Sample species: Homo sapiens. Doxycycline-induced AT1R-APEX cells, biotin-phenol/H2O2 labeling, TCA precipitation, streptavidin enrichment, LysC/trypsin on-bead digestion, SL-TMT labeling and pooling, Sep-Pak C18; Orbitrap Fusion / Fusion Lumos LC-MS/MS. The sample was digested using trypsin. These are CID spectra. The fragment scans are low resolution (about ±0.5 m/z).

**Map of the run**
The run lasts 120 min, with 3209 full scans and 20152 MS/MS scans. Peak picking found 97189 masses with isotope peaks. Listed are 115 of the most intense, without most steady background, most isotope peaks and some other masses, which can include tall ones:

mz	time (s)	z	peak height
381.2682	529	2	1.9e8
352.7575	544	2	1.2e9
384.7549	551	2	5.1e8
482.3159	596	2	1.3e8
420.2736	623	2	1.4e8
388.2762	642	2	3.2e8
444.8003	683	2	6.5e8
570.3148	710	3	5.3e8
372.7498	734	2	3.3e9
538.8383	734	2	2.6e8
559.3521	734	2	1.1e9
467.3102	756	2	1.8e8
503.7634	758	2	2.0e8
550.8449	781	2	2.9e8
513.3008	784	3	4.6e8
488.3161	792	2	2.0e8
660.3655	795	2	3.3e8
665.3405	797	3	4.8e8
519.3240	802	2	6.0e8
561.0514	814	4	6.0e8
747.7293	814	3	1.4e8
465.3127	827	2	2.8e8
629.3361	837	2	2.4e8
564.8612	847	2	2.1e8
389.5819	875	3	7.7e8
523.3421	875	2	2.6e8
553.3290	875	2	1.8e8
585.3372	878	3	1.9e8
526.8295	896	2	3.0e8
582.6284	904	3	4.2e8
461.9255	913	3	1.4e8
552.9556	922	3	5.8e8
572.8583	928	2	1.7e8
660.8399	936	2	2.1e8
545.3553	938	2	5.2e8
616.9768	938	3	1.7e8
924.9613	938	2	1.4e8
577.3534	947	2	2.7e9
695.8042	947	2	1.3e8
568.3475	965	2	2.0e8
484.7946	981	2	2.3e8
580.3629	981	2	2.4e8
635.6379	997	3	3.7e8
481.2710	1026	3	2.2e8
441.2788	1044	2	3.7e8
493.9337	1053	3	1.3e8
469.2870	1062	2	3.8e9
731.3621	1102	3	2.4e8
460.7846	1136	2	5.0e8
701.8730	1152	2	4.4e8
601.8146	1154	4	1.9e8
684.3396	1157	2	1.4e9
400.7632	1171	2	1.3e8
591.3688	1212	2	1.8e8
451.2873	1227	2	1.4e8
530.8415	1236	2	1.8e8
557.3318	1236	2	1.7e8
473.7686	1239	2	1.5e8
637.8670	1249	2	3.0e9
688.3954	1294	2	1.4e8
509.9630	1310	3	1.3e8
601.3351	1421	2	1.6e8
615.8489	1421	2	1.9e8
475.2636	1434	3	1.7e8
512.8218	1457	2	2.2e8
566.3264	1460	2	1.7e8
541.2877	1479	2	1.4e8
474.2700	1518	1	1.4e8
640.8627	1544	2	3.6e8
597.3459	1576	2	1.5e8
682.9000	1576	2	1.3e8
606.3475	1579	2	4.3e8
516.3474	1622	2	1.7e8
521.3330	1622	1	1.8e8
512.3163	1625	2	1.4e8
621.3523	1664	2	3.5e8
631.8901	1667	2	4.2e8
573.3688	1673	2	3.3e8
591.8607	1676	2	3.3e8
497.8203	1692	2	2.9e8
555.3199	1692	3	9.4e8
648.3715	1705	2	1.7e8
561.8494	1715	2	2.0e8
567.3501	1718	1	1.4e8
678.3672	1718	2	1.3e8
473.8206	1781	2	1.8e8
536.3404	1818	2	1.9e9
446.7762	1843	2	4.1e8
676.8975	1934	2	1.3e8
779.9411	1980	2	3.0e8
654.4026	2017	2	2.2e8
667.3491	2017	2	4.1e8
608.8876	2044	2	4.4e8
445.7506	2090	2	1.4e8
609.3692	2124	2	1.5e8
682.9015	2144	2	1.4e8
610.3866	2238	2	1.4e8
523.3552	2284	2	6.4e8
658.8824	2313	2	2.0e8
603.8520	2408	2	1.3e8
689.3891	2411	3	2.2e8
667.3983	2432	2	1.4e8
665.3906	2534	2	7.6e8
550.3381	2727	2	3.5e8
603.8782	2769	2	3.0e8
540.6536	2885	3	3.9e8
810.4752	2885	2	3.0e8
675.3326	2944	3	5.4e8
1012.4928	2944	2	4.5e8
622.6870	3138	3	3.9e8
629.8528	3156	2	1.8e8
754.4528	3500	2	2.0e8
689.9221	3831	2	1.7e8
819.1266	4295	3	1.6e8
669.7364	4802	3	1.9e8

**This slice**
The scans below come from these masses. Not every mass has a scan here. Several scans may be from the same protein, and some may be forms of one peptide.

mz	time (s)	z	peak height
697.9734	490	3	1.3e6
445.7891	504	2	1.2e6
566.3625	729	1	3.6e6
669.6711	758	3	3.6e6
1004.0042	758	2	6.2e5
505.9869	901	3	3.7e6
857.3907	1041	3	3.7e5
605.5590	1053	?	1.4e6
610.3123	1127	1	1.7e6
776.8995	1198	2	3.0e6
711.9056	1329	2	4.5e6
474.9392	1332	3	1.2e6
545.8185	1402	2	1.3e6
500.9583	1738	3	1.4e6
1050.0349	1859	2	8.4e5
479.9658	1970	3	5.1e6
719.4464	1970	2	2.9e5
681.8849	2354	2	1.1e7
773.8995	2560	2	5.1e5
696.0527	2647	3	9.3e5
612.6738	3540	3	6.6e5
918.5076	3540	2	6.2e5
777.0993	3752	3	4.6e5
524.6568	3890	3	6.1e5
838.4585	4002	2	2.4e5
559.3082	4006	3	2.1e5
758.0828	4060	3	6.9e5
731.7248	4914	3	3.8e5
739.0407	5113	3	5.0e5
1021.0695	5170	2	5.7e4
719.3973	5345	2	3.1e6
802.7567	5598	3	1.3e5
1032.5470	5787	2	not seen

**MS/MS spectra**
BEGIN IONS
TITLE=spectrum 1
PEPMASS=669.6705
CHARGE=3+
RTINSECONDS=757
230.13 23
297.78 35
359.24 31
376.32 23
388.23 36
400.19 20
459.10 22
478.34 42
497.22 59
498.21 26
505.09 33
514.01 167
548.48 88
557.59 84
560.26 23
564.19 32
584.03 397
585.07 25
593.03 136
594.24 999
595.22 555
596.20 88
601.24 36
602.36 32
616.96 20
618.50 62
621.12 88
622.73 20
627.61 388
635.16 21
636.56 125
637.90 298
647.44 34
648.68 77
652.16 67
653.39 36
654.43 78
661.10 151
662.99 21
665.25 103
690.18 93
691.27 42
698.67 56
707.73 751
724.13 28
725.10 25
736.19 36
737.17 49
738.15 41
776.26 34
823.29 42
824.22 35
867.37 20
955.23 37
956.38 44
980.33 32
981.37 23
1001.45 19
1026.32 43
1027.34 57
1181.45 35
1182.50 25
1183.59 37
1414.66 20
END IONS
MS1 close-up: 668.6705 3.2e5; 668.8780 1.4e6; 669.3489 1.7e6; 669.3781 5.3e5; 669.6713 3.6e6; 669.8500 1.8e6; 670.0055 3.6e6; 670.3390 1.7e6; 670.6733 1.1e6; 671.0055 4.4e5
Assigned peaks: 400.19: y(3), 497.22: y(4), 594.24: y(5), 297.78: y(5)^2+, 665.25: y(6), 736.19: y(7), 823.29: y(8), 690.18: b(4), 955.23: b(7), 1026.32: b(8), 514.01: b(8)^2+, 557.59: b(9)^2+, 593.03: b(10)^2+, 636.56: b(11)^2+, 707.73: b(13)^2+, 548.48: b(9)-H2O^2+, 584.03: b(10)-H2O^2+, 627.61: b(11)-H2O^2+, 498.21: y(4) iso1, 691.27: b(4) iso1
Shortlist:
1. (tmt)-SEDEPPAASASAAPPPQR (very high, 99%)

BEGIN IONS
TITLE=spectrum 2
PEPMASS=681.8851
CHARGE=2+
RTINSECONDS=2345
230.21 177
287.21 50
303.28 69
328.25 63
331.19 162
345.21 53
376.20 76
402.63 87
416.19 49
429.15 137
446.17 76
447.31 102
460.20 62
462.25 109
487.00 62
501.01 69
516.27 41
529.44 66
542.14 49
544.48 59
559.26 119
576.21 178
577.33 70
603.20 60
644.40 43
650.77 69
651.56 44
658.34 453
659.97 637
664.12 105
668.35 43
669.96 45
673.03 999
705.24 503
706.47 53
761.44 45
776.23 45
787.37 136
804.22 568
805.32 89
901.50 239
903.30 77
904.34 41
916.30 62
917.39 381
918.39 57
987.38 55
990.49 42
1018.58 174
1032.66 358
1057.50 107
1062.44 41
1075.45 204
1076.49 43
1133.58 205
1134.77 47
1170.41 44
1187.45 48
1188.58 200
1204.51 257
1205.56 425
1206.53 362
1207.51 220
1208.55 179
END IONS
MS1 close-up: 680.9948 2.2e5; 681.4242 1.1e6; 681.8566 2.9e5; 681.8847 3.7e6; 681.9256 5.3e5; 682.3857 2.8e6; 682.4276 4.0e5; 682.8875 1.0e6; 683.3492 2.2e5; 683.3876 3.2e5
Assigned peaks: 345.21: y(3), 446.17: y(4), 559.26: y(5), 658.34: y(6), 787.37: y(7), 901.50: y(8), 1032.66: y(9), 331.19: b(1), 462.25: b(2), 576.21: b(3), 705.24: b(4), 804.22: b(5), 917.39: b(6), 1018.58: b(7), 1075.45: b(8), 1188.58: b(9), 429.15: y(4)-NH3, 1057.50: b(8)-H2O, 303.28: a(1), 990.49: a(7), 673.03: parent-H2O^2+, 577.33: b(3) iso1, 805.32: b(5) iso1, 918.39: b(6) iso1, 1076.49: b(8) iso1
Shortlist:
1. (tmt)-TMNEVITGIR (very high, 99%)

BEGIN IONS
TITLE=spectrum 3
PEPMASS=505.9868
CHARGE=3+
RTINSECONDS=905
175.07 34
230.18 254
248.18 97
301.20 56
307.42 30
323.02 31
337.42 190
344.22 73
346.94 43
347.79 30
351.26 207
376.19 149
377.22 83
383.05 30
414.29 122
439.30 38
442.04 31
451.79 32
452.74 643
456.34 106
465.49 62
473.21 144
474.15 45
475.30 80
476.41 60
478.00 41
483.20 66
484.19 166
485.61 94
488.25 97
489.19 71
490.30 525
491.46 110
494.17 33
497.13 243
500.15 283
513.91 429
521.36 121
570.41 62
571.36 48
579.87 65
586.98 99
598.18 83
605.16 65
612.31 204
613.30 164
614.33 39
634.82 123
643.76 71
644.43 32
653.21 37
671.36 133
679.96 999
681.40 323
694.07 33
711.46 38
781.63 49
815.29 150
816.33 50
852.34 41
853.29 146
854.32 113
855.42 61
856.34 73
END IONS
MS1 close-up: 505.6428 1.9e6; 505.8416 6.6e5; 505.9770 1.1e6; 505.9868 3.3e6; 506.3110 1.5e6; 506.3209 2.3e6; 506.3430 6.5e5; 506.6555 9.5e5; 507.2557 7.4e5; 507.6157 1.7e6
Assigned peaks: 376.19: y(1), 490.30: y(2), 605.16: y(3), 815.29: y(5), 586.98: y(6)^2+, 344.22: b(1), 456.34: b(4)^2+, 513.91: b(5)^2+, 473.21: y(2)-NH3, 351.26: b(2)^2+ or y(4)-NH3^2+, 500.15: parent-H2O^3+, 474.15: y(2)-NH3 iso1, 491.46: y(2) iso1, 816.33: y(5) iso1
Shortlist:
1. (tmt)-NK(tmt)PLDNK(tmt) (high, 95%)

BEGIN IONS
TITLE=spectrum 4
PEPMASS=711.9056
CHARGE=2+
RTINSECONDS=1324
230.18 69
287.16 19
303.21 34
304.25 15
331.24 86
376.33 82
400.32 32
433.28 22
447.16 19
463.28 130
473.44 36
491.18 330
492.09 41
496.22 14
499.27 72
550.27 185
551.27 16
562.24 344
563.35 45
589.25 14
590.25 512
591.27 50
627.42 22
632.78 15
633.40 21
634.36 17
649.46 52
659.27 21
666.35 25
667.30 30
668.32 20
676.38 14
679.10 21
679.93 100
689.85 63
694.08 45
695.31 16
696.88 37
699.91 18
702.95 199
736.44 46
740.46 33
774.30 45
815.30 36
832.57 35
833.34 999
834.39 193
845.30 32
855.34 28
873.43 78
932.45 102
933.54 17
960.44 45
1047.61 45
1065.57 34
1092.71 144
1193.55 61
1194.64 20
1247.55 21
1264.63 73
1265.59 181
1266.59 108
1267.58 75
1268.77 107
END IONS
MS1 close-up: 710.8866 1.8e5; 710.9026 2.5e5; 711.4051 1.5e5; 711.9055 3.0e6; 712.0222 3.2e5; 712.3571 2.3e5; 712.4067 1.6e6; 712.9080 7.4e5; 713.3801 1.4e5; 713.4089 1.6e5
Assigned peaks: 376.33: y(1), 550.27: y(3), 649.46: y(4), 736.44: y(5), 833.34: y(6), 932.45: y(7), 1092.71: y(8), 331.24: b(1), 491.18: b(2), 590.25: b(3), 774.30: b(5), 873.43: b(6), 960.44: b(7), 1047.61: b(8), 815.30: y(6)-H2O, 855.34: b(6)-H2O, 303.21: a(1), 562.24: a(3), 659.27: a(4), 463.28: y(2) or a(2), 702.95: parent-H2O^2+, 492.09: b(2) iso1, 551.27: y(3) iso1, 591.27: b(3) iso1, 834.39: y(6) iso1, 933.54: y(7) iso1
Shortlist:
1. (tmt)-TC(cam)VPSVSSK(tmt) (very high, 99%)

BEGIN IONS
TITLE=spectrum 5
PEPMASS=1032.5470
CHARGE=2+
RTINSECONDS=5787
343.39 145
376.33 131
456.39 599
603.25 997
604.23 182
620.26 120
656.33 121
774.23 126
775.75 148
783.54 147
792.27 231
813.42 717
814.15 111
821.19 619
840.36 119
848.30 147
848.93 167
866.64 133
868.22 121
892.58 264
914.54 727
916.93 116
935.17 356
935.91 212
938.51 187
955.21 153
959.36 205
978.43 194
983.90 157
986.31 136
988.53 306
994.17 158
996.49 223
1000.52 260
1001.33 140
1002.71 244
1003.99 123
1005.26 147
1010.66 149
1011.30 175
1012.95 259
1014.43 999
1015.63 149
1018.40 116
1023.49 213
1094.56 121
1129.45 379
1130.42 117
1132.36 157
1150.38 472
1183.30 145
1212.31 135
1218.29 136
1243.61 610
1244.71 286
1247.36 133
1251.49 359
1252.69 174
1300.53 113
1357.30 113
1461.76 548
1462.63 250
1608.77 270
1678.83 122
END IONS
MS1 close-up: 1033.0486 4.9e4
Assigned peaks: 821.19: y(7), 935.17: y(8), 1150.38: y(10), 1251.49: y(11), 1461.76: y(13), 1608.77: y(14), 343.39: b(1), 456.39: b(2), 603.25: b(3), 813.42: b(5), 914.54: b(6), 1129.45: b(8), 1243.61: b(9), 1132.36: y(10)-H2O, 1678.83: b(13)-H2O, 1023.49: parent-H2O^2+, 604.23: b(3) iso1, 1130.42: b(8) iso1, 1244.71: b(9) iso1, 1462.63: y(13) iso1
Shortlist:
1. (tmt)-LIFPITSQNPNELSDF (very high, 99%)

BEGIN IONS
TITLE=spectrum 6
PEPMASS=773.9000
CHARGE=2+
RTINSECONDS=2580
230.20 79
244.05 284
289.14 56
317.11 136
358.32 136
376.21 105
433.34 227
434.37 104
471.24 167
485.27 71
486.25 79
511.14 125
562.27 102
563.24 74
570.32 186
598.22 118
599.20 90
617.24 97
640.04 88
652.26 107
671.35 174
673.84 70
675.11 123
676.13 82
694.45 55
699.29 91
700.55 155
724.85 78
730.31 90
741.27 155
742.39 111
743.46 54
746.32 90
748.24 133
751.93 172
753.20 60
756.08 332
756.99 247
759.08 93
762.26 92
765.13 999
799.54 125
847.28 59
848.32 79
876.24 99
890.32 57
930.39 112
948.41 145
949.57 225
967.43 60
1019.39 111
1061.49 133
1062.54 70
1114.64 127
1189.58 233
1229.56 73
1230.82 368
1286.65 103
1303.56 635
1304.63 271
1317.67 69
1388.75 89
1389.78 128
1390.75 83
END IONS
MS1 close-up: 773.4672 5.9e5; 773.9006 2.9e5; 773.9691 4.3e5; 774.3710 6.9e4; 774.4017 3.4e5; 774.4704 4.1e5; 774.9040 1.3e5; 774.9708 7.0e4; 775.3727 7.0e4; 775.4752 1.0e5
Assigned peaks: 244.05: y(2), 486.25: y(4), 617.24: y(5), 748.24: y(6), 876.24: y(7), 471.24: b(2), 671.35: b(4), 799.54: b(5), 930.39: b(6), 1061.49: b(7), 1303.56: b(9), 1286.65: b(9)-NH3, 1189.58: b(8) or y(10), 765.13: parent-H2O^2+, 1062.54: b(7) iso1, 1304.63: b(9) iso1
Shortlist:
1. (tmt)-QLTVQMMQNPQ (very high, 99%)

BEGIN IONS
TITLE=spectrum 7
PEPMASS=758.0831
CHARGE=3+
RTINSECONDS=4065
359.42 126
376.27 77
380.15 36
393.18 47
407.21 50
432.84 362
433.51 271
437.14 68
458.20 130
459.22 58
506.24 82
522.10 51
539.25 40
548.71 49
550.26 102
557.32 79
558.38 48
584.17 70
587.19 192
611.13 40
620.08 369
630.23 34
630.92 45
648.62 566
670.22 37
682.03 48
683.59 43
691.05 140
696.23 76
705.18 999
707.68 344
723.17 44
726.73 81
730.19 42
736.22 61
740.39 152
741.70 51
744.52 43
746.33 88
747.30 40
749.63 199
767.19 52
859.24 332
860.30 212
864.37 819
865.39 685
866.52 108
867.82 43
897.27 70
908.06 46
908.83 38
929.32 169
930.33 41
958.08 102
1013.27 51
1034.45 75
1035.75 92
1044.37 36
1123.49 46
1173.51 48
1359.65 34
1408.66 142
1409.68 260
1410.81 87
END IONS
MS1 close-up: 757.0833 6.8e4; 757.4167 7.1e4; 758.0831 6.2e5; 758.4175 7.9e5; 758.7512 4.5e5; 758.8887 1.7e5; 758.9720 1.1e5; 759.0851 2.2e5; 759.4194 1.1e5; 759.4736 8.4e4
Assigned peaks: 359.42: y(3), 458.20: y(4), 557.32: y(5), 670.22: y(6), 864.37: y(8), 432.84: y(8)^2+, 1034.45: y(10), 630.23: y(13)^2+, 707.68: y(15)^2+, 746.33: b(5), 859.24: b(6), 1013.27: b(8), 584.17: b(10)^2+, 620.08: b(11)^2+, 648.62: b(12)^2+, 1408.66: b(13), 705.18: b(13)^2+, 908.06: b(17)^2+, 539.25: y(5)-H2O, 744.52: b(14)-H2O^2+, 747.30: b(5) iso1, 860.30: b(6) iso1
Shortlist:
1. (tmt)-C(cam)PSGDLPGPGAGIPPLVVPSR (very high, 99%)

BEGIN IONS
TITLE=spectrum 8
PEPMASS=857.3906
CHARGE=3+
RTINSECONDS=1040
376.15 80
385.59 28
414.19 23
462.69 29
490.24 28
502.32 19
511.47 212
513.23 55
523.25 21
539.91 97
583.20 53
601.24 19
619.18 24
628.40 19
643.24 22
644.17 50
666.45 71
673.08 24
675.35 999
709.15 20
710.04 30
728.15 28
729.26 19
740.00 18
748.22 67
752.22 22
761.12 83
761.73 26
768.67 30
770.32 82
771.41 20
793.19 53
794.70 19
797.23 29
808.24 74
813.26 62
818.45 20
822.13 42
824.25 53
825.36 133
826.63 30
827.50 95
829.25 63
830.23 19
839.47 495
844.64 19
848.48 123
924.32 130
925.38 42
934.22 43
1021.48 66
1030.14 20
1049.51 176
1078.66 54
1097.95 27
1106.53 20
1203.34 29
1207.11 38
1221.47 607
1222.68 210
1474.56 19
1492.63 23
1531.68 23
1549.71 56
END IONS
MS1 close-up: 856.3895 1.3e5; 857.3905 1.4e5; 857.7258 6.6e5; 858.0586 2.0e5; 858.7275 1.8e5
Assigned peaks: 376.15: y(1), 513.23: y(2), 770.32: y(4), 827.50: y(5), 414.19: y(5)^2+, 924.32: y(6), 462.69: y(6)^2+, 1021.48: y(7), 511.47: y(7)^2+, 1078.66: y(8), 539.91: y(8)^2+, 675.35: y(11)^2+, 761.12: y(13)^2+, 490.24: b(2), 619.18: b(3), 748.22: b(4), 934.22: b(6), 1049.51: b(7), 1106.53: b(8), 1221.47: b(9), 1492.63: b(12), 1549.71: b(13), 1097.95: b(19)^2+, 1203.34: b(9)-H2O, 771.41: y(4) iso1, 925.38: y(6) iso1
Shortlist:
1. (tmt)-MEEEGEDGDPSSGPPGPC(cam)HK(tmt) (very high, 99%)

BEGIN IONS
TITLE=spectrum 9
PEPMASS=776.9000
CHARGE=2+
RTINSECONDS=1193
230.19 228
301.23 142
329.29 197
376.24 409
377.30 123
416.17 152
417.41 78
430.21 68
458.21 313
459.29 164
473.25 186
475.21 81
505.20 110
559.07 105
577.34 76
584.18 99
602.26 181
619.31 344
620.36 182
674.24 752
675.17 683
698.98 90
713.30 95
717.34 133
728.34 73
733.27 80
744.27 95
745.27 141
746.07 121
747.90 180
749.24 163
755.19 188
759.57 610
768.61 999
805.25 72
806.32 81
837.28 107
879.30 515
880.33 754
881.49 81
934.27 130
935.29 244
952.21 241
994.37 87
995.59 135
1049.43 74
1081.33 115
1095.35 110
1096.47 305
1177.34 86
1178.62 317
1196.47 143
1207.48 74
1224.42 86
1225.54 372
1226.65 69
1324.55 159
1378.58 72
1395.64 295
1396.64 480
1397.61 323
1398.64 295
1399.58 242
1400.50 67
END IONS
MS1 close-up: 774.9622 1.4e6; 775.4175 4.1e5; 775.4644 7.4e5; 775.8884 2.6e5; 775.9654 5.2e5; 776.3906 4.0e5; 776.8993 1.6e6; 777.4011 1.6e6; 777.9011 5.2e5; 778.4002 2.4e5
Assigned peaks: 376.24: y(1), 505.20: y(2), 619.31: y(3), 879.30: y(5), 994.37: y(6), 1095.35: y(7), 1224.42: y(8), 329.29: b(1), 458.21: b(2), 674.24: b(4), 805.25: b(5), 934.27: b(6), 1177.34: b(8), 602.26: y(3)-NH3, 1207.48: y(8)-NH3, 301.23: a(1), 430.21: a(2), 377.30: y(1) iso1, 620.36: y(3) iso1
Shortlist:
1. (tmt)-VETDMENEK(tmt) (very high, 99%)

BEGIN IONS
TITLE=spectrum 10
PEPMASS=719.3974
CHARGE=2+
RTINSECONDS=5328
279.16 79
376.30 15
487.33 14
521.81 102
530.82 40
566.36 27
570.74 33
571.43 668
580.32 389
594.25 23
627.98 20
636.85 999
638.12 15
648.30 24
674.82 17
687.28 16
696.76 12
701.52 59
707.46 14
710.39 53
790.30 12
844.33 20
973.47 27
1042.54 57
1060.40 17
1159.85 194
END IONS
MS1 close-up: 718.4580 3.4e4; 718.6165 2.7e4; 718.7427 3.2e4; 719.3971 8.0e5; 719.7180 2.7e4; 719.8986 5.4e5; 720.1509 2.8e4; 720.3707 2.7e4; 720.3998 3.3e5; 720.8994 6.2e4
Assigned peaks: 279.16: y(2), 594.25: y(5), 648.30: b(4), 844.33: b(6), 973.47: b(7), 1060.40: b(8), 1042.54: b(8)-H2O, 710.39: parent-H2O^2+
Shortlist:
1. (tmt)-MLSSPVESVLF (high, 90%)

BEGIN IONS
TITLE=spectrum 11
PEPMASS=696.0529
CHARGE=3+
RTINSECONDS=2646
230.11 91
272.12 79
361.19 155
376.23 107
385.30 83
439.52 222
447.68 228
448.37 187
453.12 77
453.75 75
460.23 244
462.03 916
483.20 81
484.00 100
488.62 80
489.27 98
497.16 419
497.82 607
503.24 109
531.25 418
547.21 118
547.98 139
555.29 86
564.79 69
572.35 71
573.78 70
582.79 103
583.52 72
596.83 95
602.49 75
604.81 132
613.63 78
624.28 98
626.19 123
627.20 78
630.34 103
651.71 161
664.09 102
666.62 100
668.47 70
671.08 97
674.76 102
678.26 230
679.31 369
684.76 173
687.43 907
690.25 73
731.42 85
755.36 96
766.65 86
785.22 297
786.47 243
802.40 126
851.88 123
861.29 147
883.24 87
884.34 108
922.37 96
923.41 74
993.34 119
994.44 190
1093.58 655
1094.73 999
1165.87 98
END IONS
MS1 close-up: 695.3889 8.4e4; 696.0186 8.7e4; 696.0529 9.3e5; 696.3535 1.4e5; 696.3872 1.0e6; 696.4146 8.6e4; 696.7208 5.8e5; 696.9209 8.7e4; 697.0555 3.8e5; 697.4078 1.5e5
Assigned peaks: 272.12: y(2), 385.30: y(3), 484.00: y(4), 555.29: y(5), 626.19: y(6), 755.36: y(7), 883.24: y(8), 1093.58: y(10), 547.21: y(10)^2+, 582.79: y(11)^2+, 651.71: y(12)^2+, 503.24: b(2), 671.08: b(4), 785.22: b(5), 922.37: b(6), 462.03: b(6)^2+, 993.34: b(7), 497.16: b(7)^2+, 602.49: b(9)^2+, 666.62: b(10)^2+, 766.65: b(12)^2+, 573.78: y(11)-H2O^2+, 572.35: a(3), 690.25: parent-H2O^3+
Shortlist:
1. (tmt)-LC(cam)PANHAPLQEAAVIPR (very high, 99%)

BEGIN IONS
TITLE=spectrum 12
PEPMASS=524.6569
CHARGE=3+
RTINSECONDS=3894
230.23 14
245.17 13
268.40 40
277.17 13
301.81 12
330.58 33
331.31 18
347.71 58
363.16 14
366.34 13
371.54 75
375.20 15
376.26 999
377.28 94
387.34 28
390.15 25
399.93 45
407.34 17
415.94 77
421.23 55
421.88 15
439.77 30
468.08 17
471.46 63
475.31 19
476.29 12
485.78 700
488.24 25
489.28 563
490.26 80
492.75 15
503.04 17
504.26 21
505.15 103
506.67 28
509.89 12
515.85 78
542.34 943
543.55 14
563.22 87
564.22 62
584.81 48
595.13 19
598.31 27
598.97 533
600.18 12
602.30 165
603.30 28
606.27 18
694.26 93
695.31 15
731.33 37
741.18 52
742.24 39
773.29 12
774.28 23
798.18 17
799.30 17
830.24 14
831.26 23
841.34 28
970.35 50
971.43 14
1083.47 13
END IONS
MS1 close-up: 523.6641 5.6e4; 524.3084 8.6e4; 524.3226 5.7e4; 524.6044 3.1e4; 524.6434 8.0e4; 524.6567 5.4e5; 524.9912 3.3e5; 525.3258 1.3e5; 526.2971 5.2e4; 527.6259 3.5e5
Assigned peaks: 376.26: y(1), 489.28: y(2), 602.30: y(3), 731.33: y(4), 439.77: y(5)^2+, 694.26: b(4), 347.71: b(4)^2+, 841.34: b(5), 421.23: b(5)^2+, 970.35: b(6), 485.78: b(6)^2+, 1083.47: b(7), 542.34: b(7)^2+, 598.97: b(8)^2+, 377.28: y(1) iso1, 490.26: y(2) iso1, 695.31: b(4) iso1, 971.43: b(6) iso1
Shortlist:
1. (tmt)-HVEVFELLK(tmt) (very high, 99%)

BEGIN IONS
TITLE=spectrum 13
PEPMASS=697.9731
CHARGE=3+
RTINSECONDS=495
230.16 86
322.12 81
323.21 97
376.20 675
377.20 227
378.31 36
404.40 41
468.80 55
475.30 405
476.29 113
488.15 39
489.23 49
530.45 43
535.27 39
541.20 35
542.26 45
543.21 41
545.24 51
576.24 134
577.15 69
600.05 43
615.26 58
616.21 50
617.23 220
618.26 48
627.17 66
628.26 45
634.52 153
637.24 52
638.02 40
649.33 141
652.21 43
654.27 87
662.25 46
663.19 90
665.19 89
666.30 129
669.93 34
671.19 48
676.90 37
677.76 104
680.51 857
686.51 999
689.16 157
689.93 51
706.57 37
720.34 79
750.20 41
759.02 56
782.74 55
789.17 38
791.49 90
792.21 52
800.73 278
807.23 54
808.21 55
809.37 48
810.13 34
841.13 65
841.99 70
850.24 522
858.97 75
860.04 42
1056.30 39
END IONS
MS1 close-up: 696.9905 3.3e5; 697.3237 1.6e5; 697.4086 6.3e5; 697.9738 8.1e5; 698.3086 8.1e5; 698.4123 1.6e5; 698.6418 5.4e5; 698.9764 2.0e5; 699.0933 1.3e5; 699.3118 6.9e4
Assigned peaks: nothing assigned
Shortlist: unidentified

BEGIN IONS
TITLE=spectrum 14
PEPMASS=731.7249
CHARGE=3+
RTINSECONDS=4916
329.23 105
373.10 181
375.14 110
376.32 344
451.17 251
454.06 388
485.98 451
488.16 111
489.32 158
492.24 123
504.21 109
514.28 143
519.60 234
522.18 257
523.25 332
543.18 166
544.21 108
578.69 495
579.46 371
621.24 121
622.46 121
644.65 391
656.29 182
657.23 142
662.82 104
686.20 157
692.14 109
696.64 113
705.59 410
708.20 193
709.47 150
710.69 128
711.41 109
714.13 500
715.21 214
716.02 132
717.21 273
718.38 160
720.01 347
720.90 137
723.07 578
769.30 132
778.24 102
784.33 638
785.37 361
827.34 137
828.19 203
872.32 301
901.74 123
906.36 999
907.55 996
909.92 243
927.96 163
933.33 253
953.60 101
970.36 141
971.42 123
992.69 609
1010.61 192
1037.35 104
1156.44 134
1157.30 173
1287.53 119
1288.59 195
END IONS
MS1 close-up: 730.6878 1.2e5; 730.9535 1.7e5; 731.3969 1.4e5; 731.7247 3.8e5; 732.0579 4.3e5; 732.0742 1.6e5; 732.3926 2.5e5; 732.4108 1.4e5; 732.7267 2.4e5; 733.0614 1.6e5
Assigned peaks: 451.17: y(3), 522.18: y(4), 621.24: y(5), 708.20: y(6), 906.36: y(8), 454.06: y(8)^2+, 1037.35: y(9), 519.60: y(9)^2+, 705.59: y(12)^2+, 769.30: y(13)^2+, 543.18: b(3), 656.29: b(4), 784.33: b(5), 970.36: b(6), 1156.44: b(8), 578.69: b(8)^2+, 1287.53: b(9), 644.65: b(9)^2+, 872.32: b(14)^2+, 953.60: b(15)^2+, 504.21: y(4)-H2O, 827.34: b(13)-H2O^2+, 785.37: b(5) iso1
Shortlist:
1. (tmt)-DVVLQWGEMPTSVAYIR (very high, 99%)

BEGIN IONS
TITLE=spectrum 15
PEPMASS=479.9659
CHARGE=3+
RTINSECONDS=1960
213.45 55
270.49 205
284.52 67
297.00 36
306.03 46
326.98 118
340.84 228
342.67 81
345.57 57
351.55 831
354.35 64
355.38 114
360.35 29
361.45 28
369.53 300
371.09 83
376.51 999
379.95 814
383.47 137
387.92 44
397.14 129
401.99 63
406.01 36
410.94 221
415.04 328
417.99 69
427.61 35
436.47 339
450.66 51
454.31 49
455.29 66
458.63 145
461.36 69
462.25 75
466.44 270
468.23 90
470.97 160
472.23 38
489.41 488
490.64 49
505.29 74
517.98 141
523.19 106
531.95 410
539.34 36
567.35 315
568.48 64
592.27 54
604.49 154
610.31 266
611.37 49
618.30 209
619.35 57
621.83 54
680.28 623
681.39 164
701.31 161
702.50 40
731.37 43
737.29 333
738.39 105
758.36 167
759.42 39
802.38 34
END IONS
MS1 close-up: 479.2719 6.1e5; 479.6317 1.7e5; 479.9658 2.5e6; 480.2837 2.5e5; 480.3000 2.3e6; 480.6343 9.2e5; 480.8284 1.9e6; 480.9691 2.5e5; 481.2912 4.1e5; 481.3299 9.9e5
Assigned peaks: 376.51: y(1), 489.41: y(2), 604.49: y(3), 701.31: y(4), 351.55: y(4)^2+, 758.36: y(5), 379.95: y(5)^2+, 436.47: y(6)^2+, 454.31: b(2), 567.35: b(3), 680.28: b(4), 340.84: b(4)^2+, 737.29: b(5), 369.53: b(5)^2+, 531.95: b(8)^2+, 466.44: b(7)-H2O^2+, 539.34: a(3), 568.48: b(3) iso1, 681.39: b(4) iso1, 702.50: y(4) iso1, 738.39: b(5) iso1, 759.42: y(5) iso1
Shortlist:
1. (tmt)-HSLIGPDIK(tmt) (very high, 99%)

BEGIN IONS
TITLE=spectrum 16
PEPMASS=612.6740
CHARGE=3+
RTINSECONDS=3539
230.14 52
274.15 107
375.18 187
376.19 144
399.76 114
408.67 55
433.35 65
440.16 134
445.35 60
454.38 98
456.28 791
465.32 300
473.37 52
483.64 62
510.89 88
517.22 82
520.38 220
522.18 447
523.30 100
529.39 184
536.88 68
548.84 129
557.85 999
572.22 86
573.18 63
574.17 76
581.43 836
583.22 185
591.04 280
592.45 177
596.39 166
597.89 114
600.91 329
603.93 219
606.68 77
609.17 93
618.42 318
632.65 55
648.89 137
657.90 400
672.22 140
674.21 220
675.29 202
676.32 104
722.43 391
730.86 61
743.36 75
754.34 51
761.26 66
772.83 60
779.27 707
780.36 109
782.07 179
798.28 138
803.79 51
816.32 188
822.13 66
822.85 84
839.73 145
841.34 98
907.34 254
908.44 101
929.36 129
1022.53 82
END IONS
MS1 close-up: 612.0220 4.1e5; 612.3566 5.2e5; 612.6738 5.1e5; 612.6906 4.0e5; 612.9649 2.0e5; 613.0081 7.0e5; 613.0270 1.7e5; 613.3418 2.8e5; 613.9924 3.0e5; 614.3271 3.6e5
Assigned peaks: 274.15: y(2), 375.18: y(3), 522.18: y(4), 609.17: y(5), 722.43: y(6), 779.27: y(7), 907.34: y(8), 454.38: y(8)^2+, 510.89: y(9)^2+, 517.22: b(3), 618.42: b(4), 816.32: b(6), 929.36: b(7), 465.32: b(7)^2+, 529.39: b(8)^2+, 557.85: b(9)^2+, 657.90: b(11)^2+, 782.07: b(13)^2+, 761.26: y(7)-H2O, 445.35: y(8)-H2O^2+, 600.91: y(11)-H2O^2+, 798.28: b(6)-H2O, 456.28: b(7)-H2O^2+, 520.38: b(8)-H2O^2+, 548.84: b(9)-H2O^2+, 648.89: b(11)-H2O^2+, 772.83: b(13)-H2O^2+, 606.68: parent-H2O^3+, 523.30: y(4) iso1, 780.36: y(7) iso1, 908.44: y(8) iso1
Shortlist:
1. (tmt)-ASETPTLQGLSFTVR (very high, 99%)

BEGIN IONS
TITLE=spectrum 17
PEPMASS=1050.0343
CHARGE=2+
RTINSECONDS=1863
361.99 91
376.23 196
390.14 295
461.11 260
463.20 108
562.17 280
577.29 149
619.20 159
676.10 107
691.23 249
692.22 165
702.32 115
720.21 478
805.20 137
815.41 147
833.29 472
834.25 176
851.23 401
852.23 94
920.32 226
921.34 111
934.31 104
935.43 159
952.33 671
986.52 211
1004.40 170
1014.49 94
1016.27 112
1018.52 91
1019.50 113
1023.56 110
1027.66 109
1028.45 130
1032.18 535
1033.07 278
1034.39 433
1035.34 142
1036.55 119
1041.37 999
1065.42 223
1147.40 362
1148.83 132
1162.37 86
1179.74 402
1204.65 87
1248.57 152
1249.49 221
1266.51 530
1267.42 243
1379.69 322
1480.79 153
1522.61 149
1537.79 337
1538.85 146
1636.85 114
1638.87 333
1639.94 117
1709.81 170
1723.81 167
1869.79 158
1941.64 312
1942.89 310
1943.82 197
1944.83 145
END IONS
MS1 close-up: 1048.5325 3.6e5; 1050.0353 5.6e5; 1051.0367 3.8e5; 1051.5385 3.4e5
Assigned peaks: 376.23: y(1), 463.20: y(2), 577.29: y(3), 691.23: y(4), 851.23: y(5), 952.33: y(6), 1065.42: y(7), 1266.51: y(9), 1379.69: y(10), 1480.79: y(11), 1537.79: y(12), 1638.87: y(13), 1709.81: y(14), 390.14: b(1), 461.11: b(2), 562.17: b(3), 619.20: b(4), 720.21: b(5), 833.29: b(6), 920.32: b(7), 1034.39: b(8), 1147.40: b(9), 1248.57: b(10), 1522.61: b(12), 1723.81: b(14), 934.31: y(6)-H2O, 1162.37: y(8)-NH3, 1249.49: y(9)-NH3, 702.32: b(5)-H2O, 815.41: b(6)-H2O, 361.99: a(1), 1041.37: parent-H2O^2+, 852.23: y(5) iso1, 921.34: b(7) iso1, 1035.34: b(8) iso1, 1267.42: y(9) iso1, 1538.85: y(12) iso1, 1639.94: y(13) iso1
Shortlist:
1. (tmt)-C(cam)ATGTLSNLTC(cam)NNSK(tmt) (very high, 99%)

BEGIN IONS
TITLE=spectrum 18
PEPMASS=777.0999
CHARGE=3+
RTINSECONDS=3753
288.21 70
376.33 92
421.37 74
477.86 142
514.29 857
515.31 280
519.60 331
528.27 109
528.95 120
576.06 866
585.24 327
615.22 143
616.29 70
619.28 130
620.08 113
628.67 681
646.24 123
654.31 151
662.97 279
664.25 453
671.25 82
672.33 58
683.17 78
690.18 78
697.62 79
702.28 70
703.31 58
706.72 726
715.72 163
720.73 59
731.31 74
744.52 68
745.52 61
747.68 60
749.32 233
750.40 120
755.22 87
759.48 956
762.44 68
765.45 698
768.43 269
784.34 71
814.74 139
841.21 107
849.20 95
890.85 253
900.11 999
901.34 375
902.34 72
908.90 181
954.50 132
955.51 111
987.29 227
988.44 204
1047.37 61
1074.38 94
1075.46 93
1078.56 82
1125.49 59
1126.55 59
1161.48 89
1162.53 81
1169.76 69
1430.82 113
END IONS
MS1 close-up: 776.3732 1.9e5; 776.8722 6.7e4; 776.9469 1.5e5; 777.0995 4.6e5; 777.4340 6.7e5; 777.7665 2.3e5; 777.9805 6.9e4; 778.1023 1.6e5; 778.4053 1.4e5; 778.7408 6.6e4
Assigned peaks: 288.21: y(2), 514.29: y(4), 615.22: y(5), 702.28: y(6), 987.29: y(9), 1074.38: y(10), 1161.48: y(11), 671.25: b(5), 784.34: b(6), 841.21: b(7), 954.50: b(8), 477.86: b(8)^2+, 585.24: b(10)^2+, 628.67: b(11)^2+, 715.72: b(13)^2+, 814.74: b(15)^2+, 908.90: b(17)^2+, 1078.56: b(20)^2+, 576.06: b(10)-H2O^2+, 619.28: b(11)-H2O^2+, 662.97: b(12)-H2O^2+, 515.31: y(4) iso1, 616.29: y(5) iso1, 1162.53: y(11) iso1
Shortlist:
1. (tmt)-TAPTALGITLSSSPTSTPELR (very high, 99%)

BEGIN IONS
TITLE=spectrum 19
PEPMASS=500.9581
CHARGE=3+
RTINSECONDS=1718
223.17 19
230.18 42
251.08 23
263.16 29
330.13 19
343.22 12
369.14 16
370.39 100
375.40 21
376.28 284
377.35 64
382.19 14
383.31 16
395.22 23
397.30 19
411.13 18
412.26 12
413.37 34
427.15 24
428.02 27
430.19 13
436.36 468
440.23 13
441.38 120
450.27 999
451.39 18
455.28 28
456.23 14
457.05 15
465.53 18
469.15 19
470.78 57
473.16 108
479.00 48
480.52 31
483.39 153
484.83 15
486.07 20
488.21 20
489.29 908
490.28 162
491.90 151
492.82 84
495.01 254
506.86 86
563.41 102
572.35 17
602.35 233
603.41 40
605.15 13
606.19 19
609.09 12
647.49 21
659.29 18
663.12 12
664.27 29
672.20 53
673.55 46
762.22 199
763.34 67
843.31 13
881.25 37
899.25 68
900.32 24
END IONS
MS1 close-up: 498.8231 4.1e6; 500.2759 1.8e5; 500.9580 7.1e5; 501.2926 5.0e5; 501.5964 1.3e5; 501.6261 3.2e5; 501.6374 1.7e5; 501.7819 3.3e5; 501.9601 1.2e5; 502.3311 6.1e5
Assigned peaks: 376.28: y(1), 489.29: y(2), 602.35: y(3), 370.39: y(4)^2+, 428.02: y(5)^2+, 762.22: b(5), 899.25: b(6), 450.27: b(6)^2+, 506.86: b(7)^2+, 563.41: b(8)^2+, 441.38: b(6)-H2O^2+, 495.01: parent-H2O^3+, 377.35: y(1) iso1, 490.28: y(2) iso1, 603.41: y(3) iso1, 763.34: b(5) iso1, 900.32: b(6) iso1
Shortlist:
1. (tmt)-LC(cam)SGDHILK(tmt) (very high, 99%)

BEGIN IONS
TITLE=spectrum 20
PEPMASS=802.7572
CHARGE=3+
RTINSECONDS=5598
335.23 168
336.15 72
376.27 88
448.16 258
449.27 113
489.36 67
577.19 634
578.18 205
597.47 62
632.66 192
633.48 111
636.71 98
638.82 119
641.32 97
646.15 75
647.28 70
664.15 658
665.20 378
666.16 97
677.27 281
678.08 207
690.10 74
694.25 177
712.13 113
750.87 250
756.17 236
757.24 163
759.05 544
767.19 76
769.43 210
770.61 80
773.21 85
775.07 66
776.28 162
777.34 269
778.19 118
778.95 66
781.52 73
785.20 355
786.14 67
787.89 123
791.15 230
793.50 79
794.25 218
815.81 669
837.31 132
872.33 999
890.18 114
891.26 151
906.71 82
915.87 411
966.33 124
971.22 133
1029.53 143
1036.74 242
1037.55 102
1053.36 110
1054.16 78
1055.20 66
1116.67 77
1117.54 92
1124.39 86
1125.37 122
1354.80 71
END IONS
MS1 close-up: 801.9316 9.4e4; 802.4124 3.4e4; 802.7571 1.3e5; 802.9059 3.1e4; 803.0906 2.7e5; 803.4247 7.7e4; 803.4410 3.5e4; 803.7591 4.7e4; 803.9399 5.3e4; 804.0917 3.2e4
Assigned peaks: 335.23: y(2), 448.16: y(3), 577.19: y(4), 664.15: y(5), 756.17: b(5), 966.33: b(7), 759.05: b(13)^2+, 815.81: b(14)^2+, 872.33: b(15)^2+, 915.87: b(16)^2+, 1116.67: b(19)^2+, 646.15: y(5)-H2O, 597.47: b(10)-H2O^2+, 906.71: b(16)-H2O^2+, 971.22: b(17)-H2O^2+, 677.27: y(12)^2+ or b(12)^2+, 777.34: y(6) or y(14)^2+, 890.18: y(16)^2+ or y(7), 1036.74: b(18)^2+ or y(19)-H2O^2+, 1053.36: y(8) or b(8), 1124.39: y(9) or b(9), 578.18: y(4) iso1, 665.20: y(5) iso1
Shortlist:
1. (tmt)-SPDVQPISASAAYILSEIC(cam)R (very high, 99%)

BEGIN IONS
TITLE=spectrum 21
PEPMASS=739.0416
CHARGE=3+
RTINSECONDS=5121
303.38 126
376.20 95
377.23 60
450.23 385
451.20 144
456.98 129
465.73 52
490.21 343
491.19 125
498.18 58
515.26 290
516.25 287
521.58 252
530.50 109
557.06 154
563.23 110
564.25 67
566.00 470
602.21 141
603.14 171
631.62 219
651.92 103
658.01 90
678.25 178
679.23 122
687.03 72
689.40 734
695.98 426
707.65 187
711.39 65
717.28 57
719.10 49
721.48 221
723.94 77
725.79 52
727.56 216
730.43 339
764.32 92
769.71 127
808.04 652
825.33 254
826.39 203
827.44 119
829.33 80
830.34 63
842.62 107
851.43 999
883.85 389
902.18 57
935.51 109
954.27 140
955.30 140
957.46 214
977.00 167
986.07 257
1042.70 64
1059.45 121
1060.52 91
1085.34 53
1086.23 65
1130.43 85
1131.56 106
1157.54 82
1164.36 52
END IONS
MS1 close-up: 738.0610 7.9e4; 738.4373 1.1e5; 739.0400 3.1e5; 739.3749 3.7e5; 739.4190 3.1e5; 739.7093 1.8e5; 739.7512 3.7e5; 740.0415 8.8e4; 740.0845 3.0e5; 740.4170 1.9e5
Assigned peaks: 450.23: y(3), 563.23: y(4), 678.25: y(5), 825.33: y(6), 954.27: y(7), 1085.34: y(8), 490.21: b(2), 829.33: b(5), 465.73: b(6)^2+, 1059.45: b(7), 1130.43: b(8), 566.00: b(8)^2+, 631.62: b(9)^2+, 695.98: b(10)^2+, 769.71: b(11)^2+, 883.85: b(13)^2+, 687.03: b(10)-H2O^2+, 451.20: y(3) iso1, 491.19: b(2) iso1, 1060.52: b(7) iso1
Shortlist:
1. (tmt)-FIPNQTEAMEFDIFQR (very high, 99%)

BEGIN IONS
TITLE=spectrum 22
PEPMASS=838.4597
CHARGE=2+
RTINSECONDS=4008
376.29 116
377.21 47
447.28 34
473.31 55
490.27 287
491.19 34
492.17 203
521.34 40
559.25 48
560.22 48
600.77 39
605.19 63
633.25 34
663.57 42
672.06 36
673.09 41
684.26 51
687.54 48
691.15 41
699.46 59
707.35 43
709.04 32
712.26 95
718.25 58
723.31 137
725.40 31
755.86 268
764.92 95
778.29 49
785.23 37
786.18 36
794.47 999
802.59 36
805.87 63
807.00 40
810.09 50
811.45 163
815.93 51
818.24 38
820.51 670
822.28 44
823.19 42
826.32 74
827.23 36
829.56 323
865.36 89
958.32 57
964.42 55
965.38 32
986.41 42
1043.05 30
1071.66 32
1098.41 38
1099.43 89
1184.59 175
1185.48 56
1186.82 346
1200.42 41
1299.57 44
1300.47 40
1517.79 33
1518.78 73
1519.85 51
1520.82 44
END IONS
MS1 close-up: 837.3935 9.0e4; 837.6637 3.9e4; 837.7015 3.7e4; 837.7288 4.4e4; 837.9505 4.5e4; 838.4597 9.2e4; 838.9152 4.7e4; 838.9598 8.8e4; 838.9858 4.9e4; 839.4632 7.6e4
Assigned peaks: 376.29: y(1), 490.27: y(2), 605.19: y(3), 718.25: y(4), 865.36: y(5), 964.42: y(6), 1184.59: y(8), 1299.57: y(9), 492.17: b(2), 712.26: b(4), 811.45: b(5), 958.32: b(6), 1071.66: b(7), 1186.82: b(8), 521.34: a(3), 684.26: a(4), 829.56: parent-H2O^2+, 491.19: y(2) iso1, 965.38: y(6) iso1, 1185.48: y(8) iso1
Shortlist:
1. (tmt)-FDGYVFLDNK(tmt) (very high, 99%)

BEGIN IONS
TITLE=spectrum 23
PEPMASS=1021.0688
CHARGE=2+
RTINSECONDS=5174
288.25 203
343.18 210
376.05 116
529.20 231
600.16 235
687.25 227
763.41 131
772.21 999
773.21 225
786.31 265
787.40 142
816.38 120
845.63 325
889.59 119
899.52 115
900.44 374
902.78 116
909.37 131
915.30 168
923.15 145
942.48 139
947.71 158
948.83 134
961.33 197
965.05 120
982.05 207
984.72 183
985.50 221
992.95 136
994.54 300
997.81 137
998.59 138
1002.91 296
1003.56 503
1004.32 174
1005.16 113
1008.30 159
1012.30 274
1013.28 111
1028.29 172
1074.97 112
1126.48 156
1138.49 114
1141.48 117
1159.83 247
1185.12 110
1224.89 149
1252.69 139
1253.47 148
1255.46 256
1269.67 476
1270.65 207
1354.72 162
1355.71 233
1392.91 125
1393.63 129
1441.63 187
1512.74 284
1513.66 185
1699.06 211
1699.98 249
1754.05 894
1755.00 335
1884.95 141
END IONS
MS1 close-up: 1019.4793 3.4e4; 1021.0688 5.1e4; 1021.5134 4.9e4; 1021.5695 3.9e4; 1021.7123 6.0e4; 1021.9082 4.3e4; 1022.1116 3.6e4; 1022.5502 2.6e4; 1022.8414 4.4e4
Assigned peaks: 288.25: y(2), 687.25: y(6), 786.31: y(7), 915.30: y(8), 1028.29: y(9), 1141.48: y(10), 1269.67: y(11), 1441.63: y(13), 1512.74: y(14), 343.18: b(1), 529.20: b(2), 600.16: b(3), 772.21: b(5), 900.44: b(6), 1126.48: b(8), 1255.46: b(9), 1354.72: b(10), 1754.05: b(14), 1252.69: y(11)-NH3, 985.50: a(7), 1012.30: parent-H2O^2+, 773.21: b(5) iso1, 787.40: y(7) iso1, 1270.65: y(11) iso1, 1513.66: y(14) iso1, 1755.00: b(14) iso1
Shortlist:
1. (tmt)-LWAGDQILEVNGIDLR (very high, 99%)

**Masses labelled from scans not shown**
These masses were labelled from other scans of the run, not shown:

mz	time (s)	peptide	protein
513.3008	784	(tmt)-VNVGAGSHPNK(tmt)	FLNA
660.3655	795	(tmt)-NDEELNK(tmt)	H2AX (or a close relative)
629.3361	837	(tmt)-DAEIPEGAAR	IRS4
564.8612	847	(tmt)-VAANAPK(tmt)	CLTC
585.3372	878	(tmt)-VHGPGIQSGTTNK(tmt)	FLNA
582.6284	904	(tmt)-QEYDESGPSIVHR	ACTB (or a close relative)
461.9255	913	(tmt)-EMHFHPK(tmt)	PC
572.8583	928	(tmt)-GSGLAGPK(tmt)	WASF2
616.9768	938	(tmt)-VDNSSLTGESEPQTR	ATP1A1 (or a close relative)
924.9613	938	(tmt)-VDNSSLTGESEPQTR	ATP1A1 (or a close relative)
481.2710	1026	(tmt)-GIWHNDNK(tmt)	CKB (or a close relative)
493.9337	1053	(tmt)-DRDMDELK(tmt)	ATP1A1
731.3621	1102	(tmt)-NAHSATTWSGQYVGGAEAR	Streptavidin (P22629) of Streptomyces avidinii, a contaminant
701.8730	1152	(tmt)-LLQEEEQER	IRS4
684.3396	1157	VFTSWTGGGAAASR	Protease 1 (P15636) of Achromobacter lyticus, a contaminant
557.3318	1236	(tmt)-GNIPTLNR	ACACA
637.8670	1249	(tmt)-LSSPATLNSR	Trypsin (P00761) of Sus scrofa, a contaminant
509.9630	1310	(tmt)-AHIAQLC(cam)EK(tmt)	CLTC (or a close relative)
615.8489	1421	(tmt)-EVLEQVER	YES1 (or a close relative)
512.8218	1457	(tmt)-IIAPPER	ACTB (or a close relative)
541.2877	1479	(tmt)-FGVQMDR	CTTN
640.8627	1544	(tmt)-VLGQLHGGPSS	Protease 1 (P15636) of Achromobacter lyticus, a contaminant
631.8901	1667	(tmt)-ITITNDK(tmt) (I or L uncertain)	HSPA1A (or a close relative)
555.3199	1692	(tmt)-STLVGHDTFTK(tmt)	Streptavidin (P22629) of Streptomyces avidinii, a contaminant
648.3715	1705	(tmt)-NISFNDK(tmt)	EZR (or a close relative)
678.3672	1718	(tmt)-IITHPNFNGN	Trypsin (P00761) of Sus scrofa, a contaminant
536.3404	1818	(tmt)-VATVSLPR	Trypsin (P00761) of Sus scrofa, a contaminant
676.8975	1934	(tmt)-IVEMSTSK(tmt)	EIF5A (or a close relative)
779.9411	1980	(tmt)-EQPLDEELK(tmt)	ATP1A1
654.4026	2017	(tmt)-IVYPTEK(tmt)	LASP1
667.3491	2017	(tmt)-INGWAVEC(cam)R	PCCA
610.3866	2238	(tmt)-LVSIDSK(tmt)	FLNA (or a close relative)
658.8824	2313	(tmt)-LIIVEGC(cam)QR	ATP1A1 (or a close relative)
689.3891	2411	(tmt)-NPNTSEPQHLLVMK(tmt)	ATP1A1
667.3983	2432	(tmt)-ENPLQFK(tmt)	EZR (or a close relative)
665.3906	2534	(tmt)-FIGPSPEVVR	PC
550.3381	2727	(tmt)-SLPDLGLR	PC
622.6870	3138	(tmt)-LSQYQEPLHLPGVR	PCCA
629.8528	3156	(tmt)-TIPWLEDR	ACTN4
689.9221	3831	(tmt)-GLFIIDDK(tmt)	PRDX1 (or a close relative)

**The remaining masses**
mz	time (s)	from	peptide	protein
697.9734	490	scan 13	unknown	-
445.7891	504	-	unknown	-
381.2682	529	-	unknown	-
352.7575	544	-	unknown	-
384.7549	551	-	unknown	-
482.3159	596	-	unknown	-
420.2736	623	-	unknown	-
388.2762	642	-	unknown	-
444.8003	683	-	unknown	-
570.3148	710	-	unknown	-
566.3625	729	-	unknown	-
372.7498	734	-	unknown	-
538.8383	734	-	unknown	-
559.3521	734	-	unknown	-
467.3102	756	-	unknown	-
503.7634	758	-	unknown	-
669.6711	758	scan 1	(tmt)-SEDEPPAASASAAPPPQR	PAWR
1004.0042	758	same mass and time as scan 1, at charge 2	(tmt)-SEDEPPAASASAAPPPQR	PAWR
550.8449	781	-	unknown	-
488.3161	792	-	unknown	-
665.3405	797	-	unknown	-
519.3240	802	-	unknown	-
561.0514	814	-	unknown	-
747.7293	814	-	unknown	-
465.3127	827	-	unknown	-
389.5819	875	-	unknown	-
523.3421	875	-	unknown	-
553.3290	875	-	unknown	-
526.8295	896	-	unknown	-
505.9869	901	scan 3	(tmt)-NK(tmt)PLDNK(tmt)	RBBP6
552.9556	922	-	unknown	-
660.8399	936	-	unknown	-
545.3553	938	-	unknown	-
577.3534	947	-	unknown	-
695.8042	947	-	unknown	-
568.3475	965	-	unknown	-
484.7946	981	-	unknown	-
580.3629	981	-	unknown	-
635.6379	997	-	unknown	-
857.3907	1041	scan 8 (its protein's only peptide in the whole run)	(tmt)-MEEEGEDGDPSSGPPGPC(cam)HK(tmt)	AXIN1 (rests on one peptide)
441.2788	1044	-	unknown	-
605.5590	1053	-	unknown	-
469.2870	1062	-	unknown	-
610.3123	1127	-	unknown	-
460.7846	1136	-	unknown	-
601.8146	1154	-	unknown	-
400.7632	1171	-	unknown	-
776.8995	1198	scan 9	(tmt)-VETDMENEK(tmt)	ERICH5
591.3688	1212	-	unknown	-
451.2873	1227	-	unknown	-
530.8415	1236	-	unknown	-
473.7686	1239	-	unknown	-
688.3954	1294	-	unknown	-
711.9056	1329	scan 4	(tmt)-TC(cam)VPSVSSK(tmt)	JUP
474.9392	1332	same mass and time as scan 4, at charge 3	(tmt)-TC(cam)VPSVSSK(tmt)	JUP
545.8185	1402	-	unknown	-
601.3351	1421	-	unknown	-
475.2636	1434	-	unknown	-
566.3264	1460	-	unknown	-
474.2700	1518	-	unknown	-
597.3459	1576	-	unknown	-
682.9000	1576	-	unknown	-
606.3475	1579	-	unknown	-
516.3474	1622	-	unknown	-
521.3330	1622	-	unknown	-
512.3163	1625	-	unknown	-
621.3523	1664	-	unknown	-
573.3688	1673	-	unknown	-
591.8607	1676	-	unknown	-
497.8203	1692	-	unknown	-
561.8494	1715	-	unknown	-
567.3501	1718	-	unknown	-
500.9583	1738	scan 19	(tmt)-LC(cam)SGDHILK(tmt)	MPDZ
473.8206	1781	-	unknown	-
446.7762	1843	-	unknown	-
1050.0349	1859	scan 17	(tmt)-C(cam)ATGTLSNLTC(cam)NNSK(tmt)	JUP
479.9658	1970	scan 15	(tmt)-HSLIGPDIK(tmt)	MPDZ
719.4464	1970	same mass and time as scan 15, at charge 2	(tmt)-HSLIGPDIK(tmt)	MPDZ
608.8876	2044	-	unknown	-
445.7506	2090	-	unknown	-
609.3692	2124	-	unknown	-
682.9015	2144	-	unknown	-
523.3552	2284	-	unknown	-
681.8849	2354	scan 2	(tmt)-TMNEVITGIR	ABCC4
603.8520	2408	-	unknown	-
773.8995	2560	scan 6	(tmt)-QLTVQMMQNPQ	NAP1L1
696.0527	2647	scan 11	(tmt)-LC(cam)PANHAPLQEAAVIPR	JUP
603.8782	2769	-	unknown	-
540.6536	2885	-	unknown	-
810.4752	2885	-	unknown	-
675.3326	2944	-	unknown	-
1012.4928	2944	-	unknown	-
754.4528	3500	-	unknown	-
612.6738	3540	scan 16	(tmt)-ASETPTLQGLSFTVR	ABCC4
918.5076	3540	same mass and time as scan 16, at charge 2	(tmt)-ASETPTLQGLSFTVR	ABCC4
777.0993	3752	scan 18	(tmt)-TAPTALGITLSSSPTSTPELR	MPDZ
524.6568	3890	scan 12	(tmt)-HVEVFELLK(tmt)	MPDZ
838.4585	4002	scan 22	(tmt)-FDGYVFLDNK(tmt)	UPF3B
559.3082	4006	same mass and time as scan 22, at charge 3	(tmt)-FDGYVFLDNK(tmt)	UPF3B
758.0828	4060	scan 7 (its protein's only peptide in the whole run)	(tmt)-C(cam)PSGDLPGPGAGIPPLVVPSR	ADAM15 (rests on one peptide)
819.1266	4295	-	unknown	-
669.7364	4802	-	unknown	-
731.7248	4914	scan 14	(tmt)-DVVLQWGEMPTSVAYIR	MAP4K4
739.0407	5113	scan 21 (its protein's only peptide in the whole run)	(tmt)-FIPNQTEAMEFDIFQR	EPB41L4B (rests on one peptide)
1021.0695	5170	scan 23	(tmt)-LWAGDQILEVNGIDLR	MPDZ
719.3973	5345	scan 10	(tmt)-MLSSPVESVLF	JUP
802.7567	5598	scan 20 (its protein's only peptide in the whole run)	(tmt)-SPDVQPISASAAYILSEIC(cam)R	RASA2 (rests on one peptide)
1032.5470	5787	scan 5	(tmt)-LIFPITSQNPNELSDF	SH3BP4

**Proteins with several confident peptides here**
- Scans 2 and 16: 2 peptides of ATP-binding cassette sub-family C member 4 (ABCC4, O15439). These scans cover residues 275-284 and 422-436 of its 1325 residues.
- Scans 4, 10, 11 and 17: 4 peptides of Junction plakoglobin (JUP, P14923). These scans cover residues 32-40, 234-244, 410-424 and 510-526 of its 745 residues.
- Scans 12, 15, 18, 19 and 23: 5 peptides of Multiple PDZ domain protein (MPDZ, O75970). These scans cover residues 134-142, 296-304, 342-362, 1077-1085 and 1671-1686 of its 2070 residues.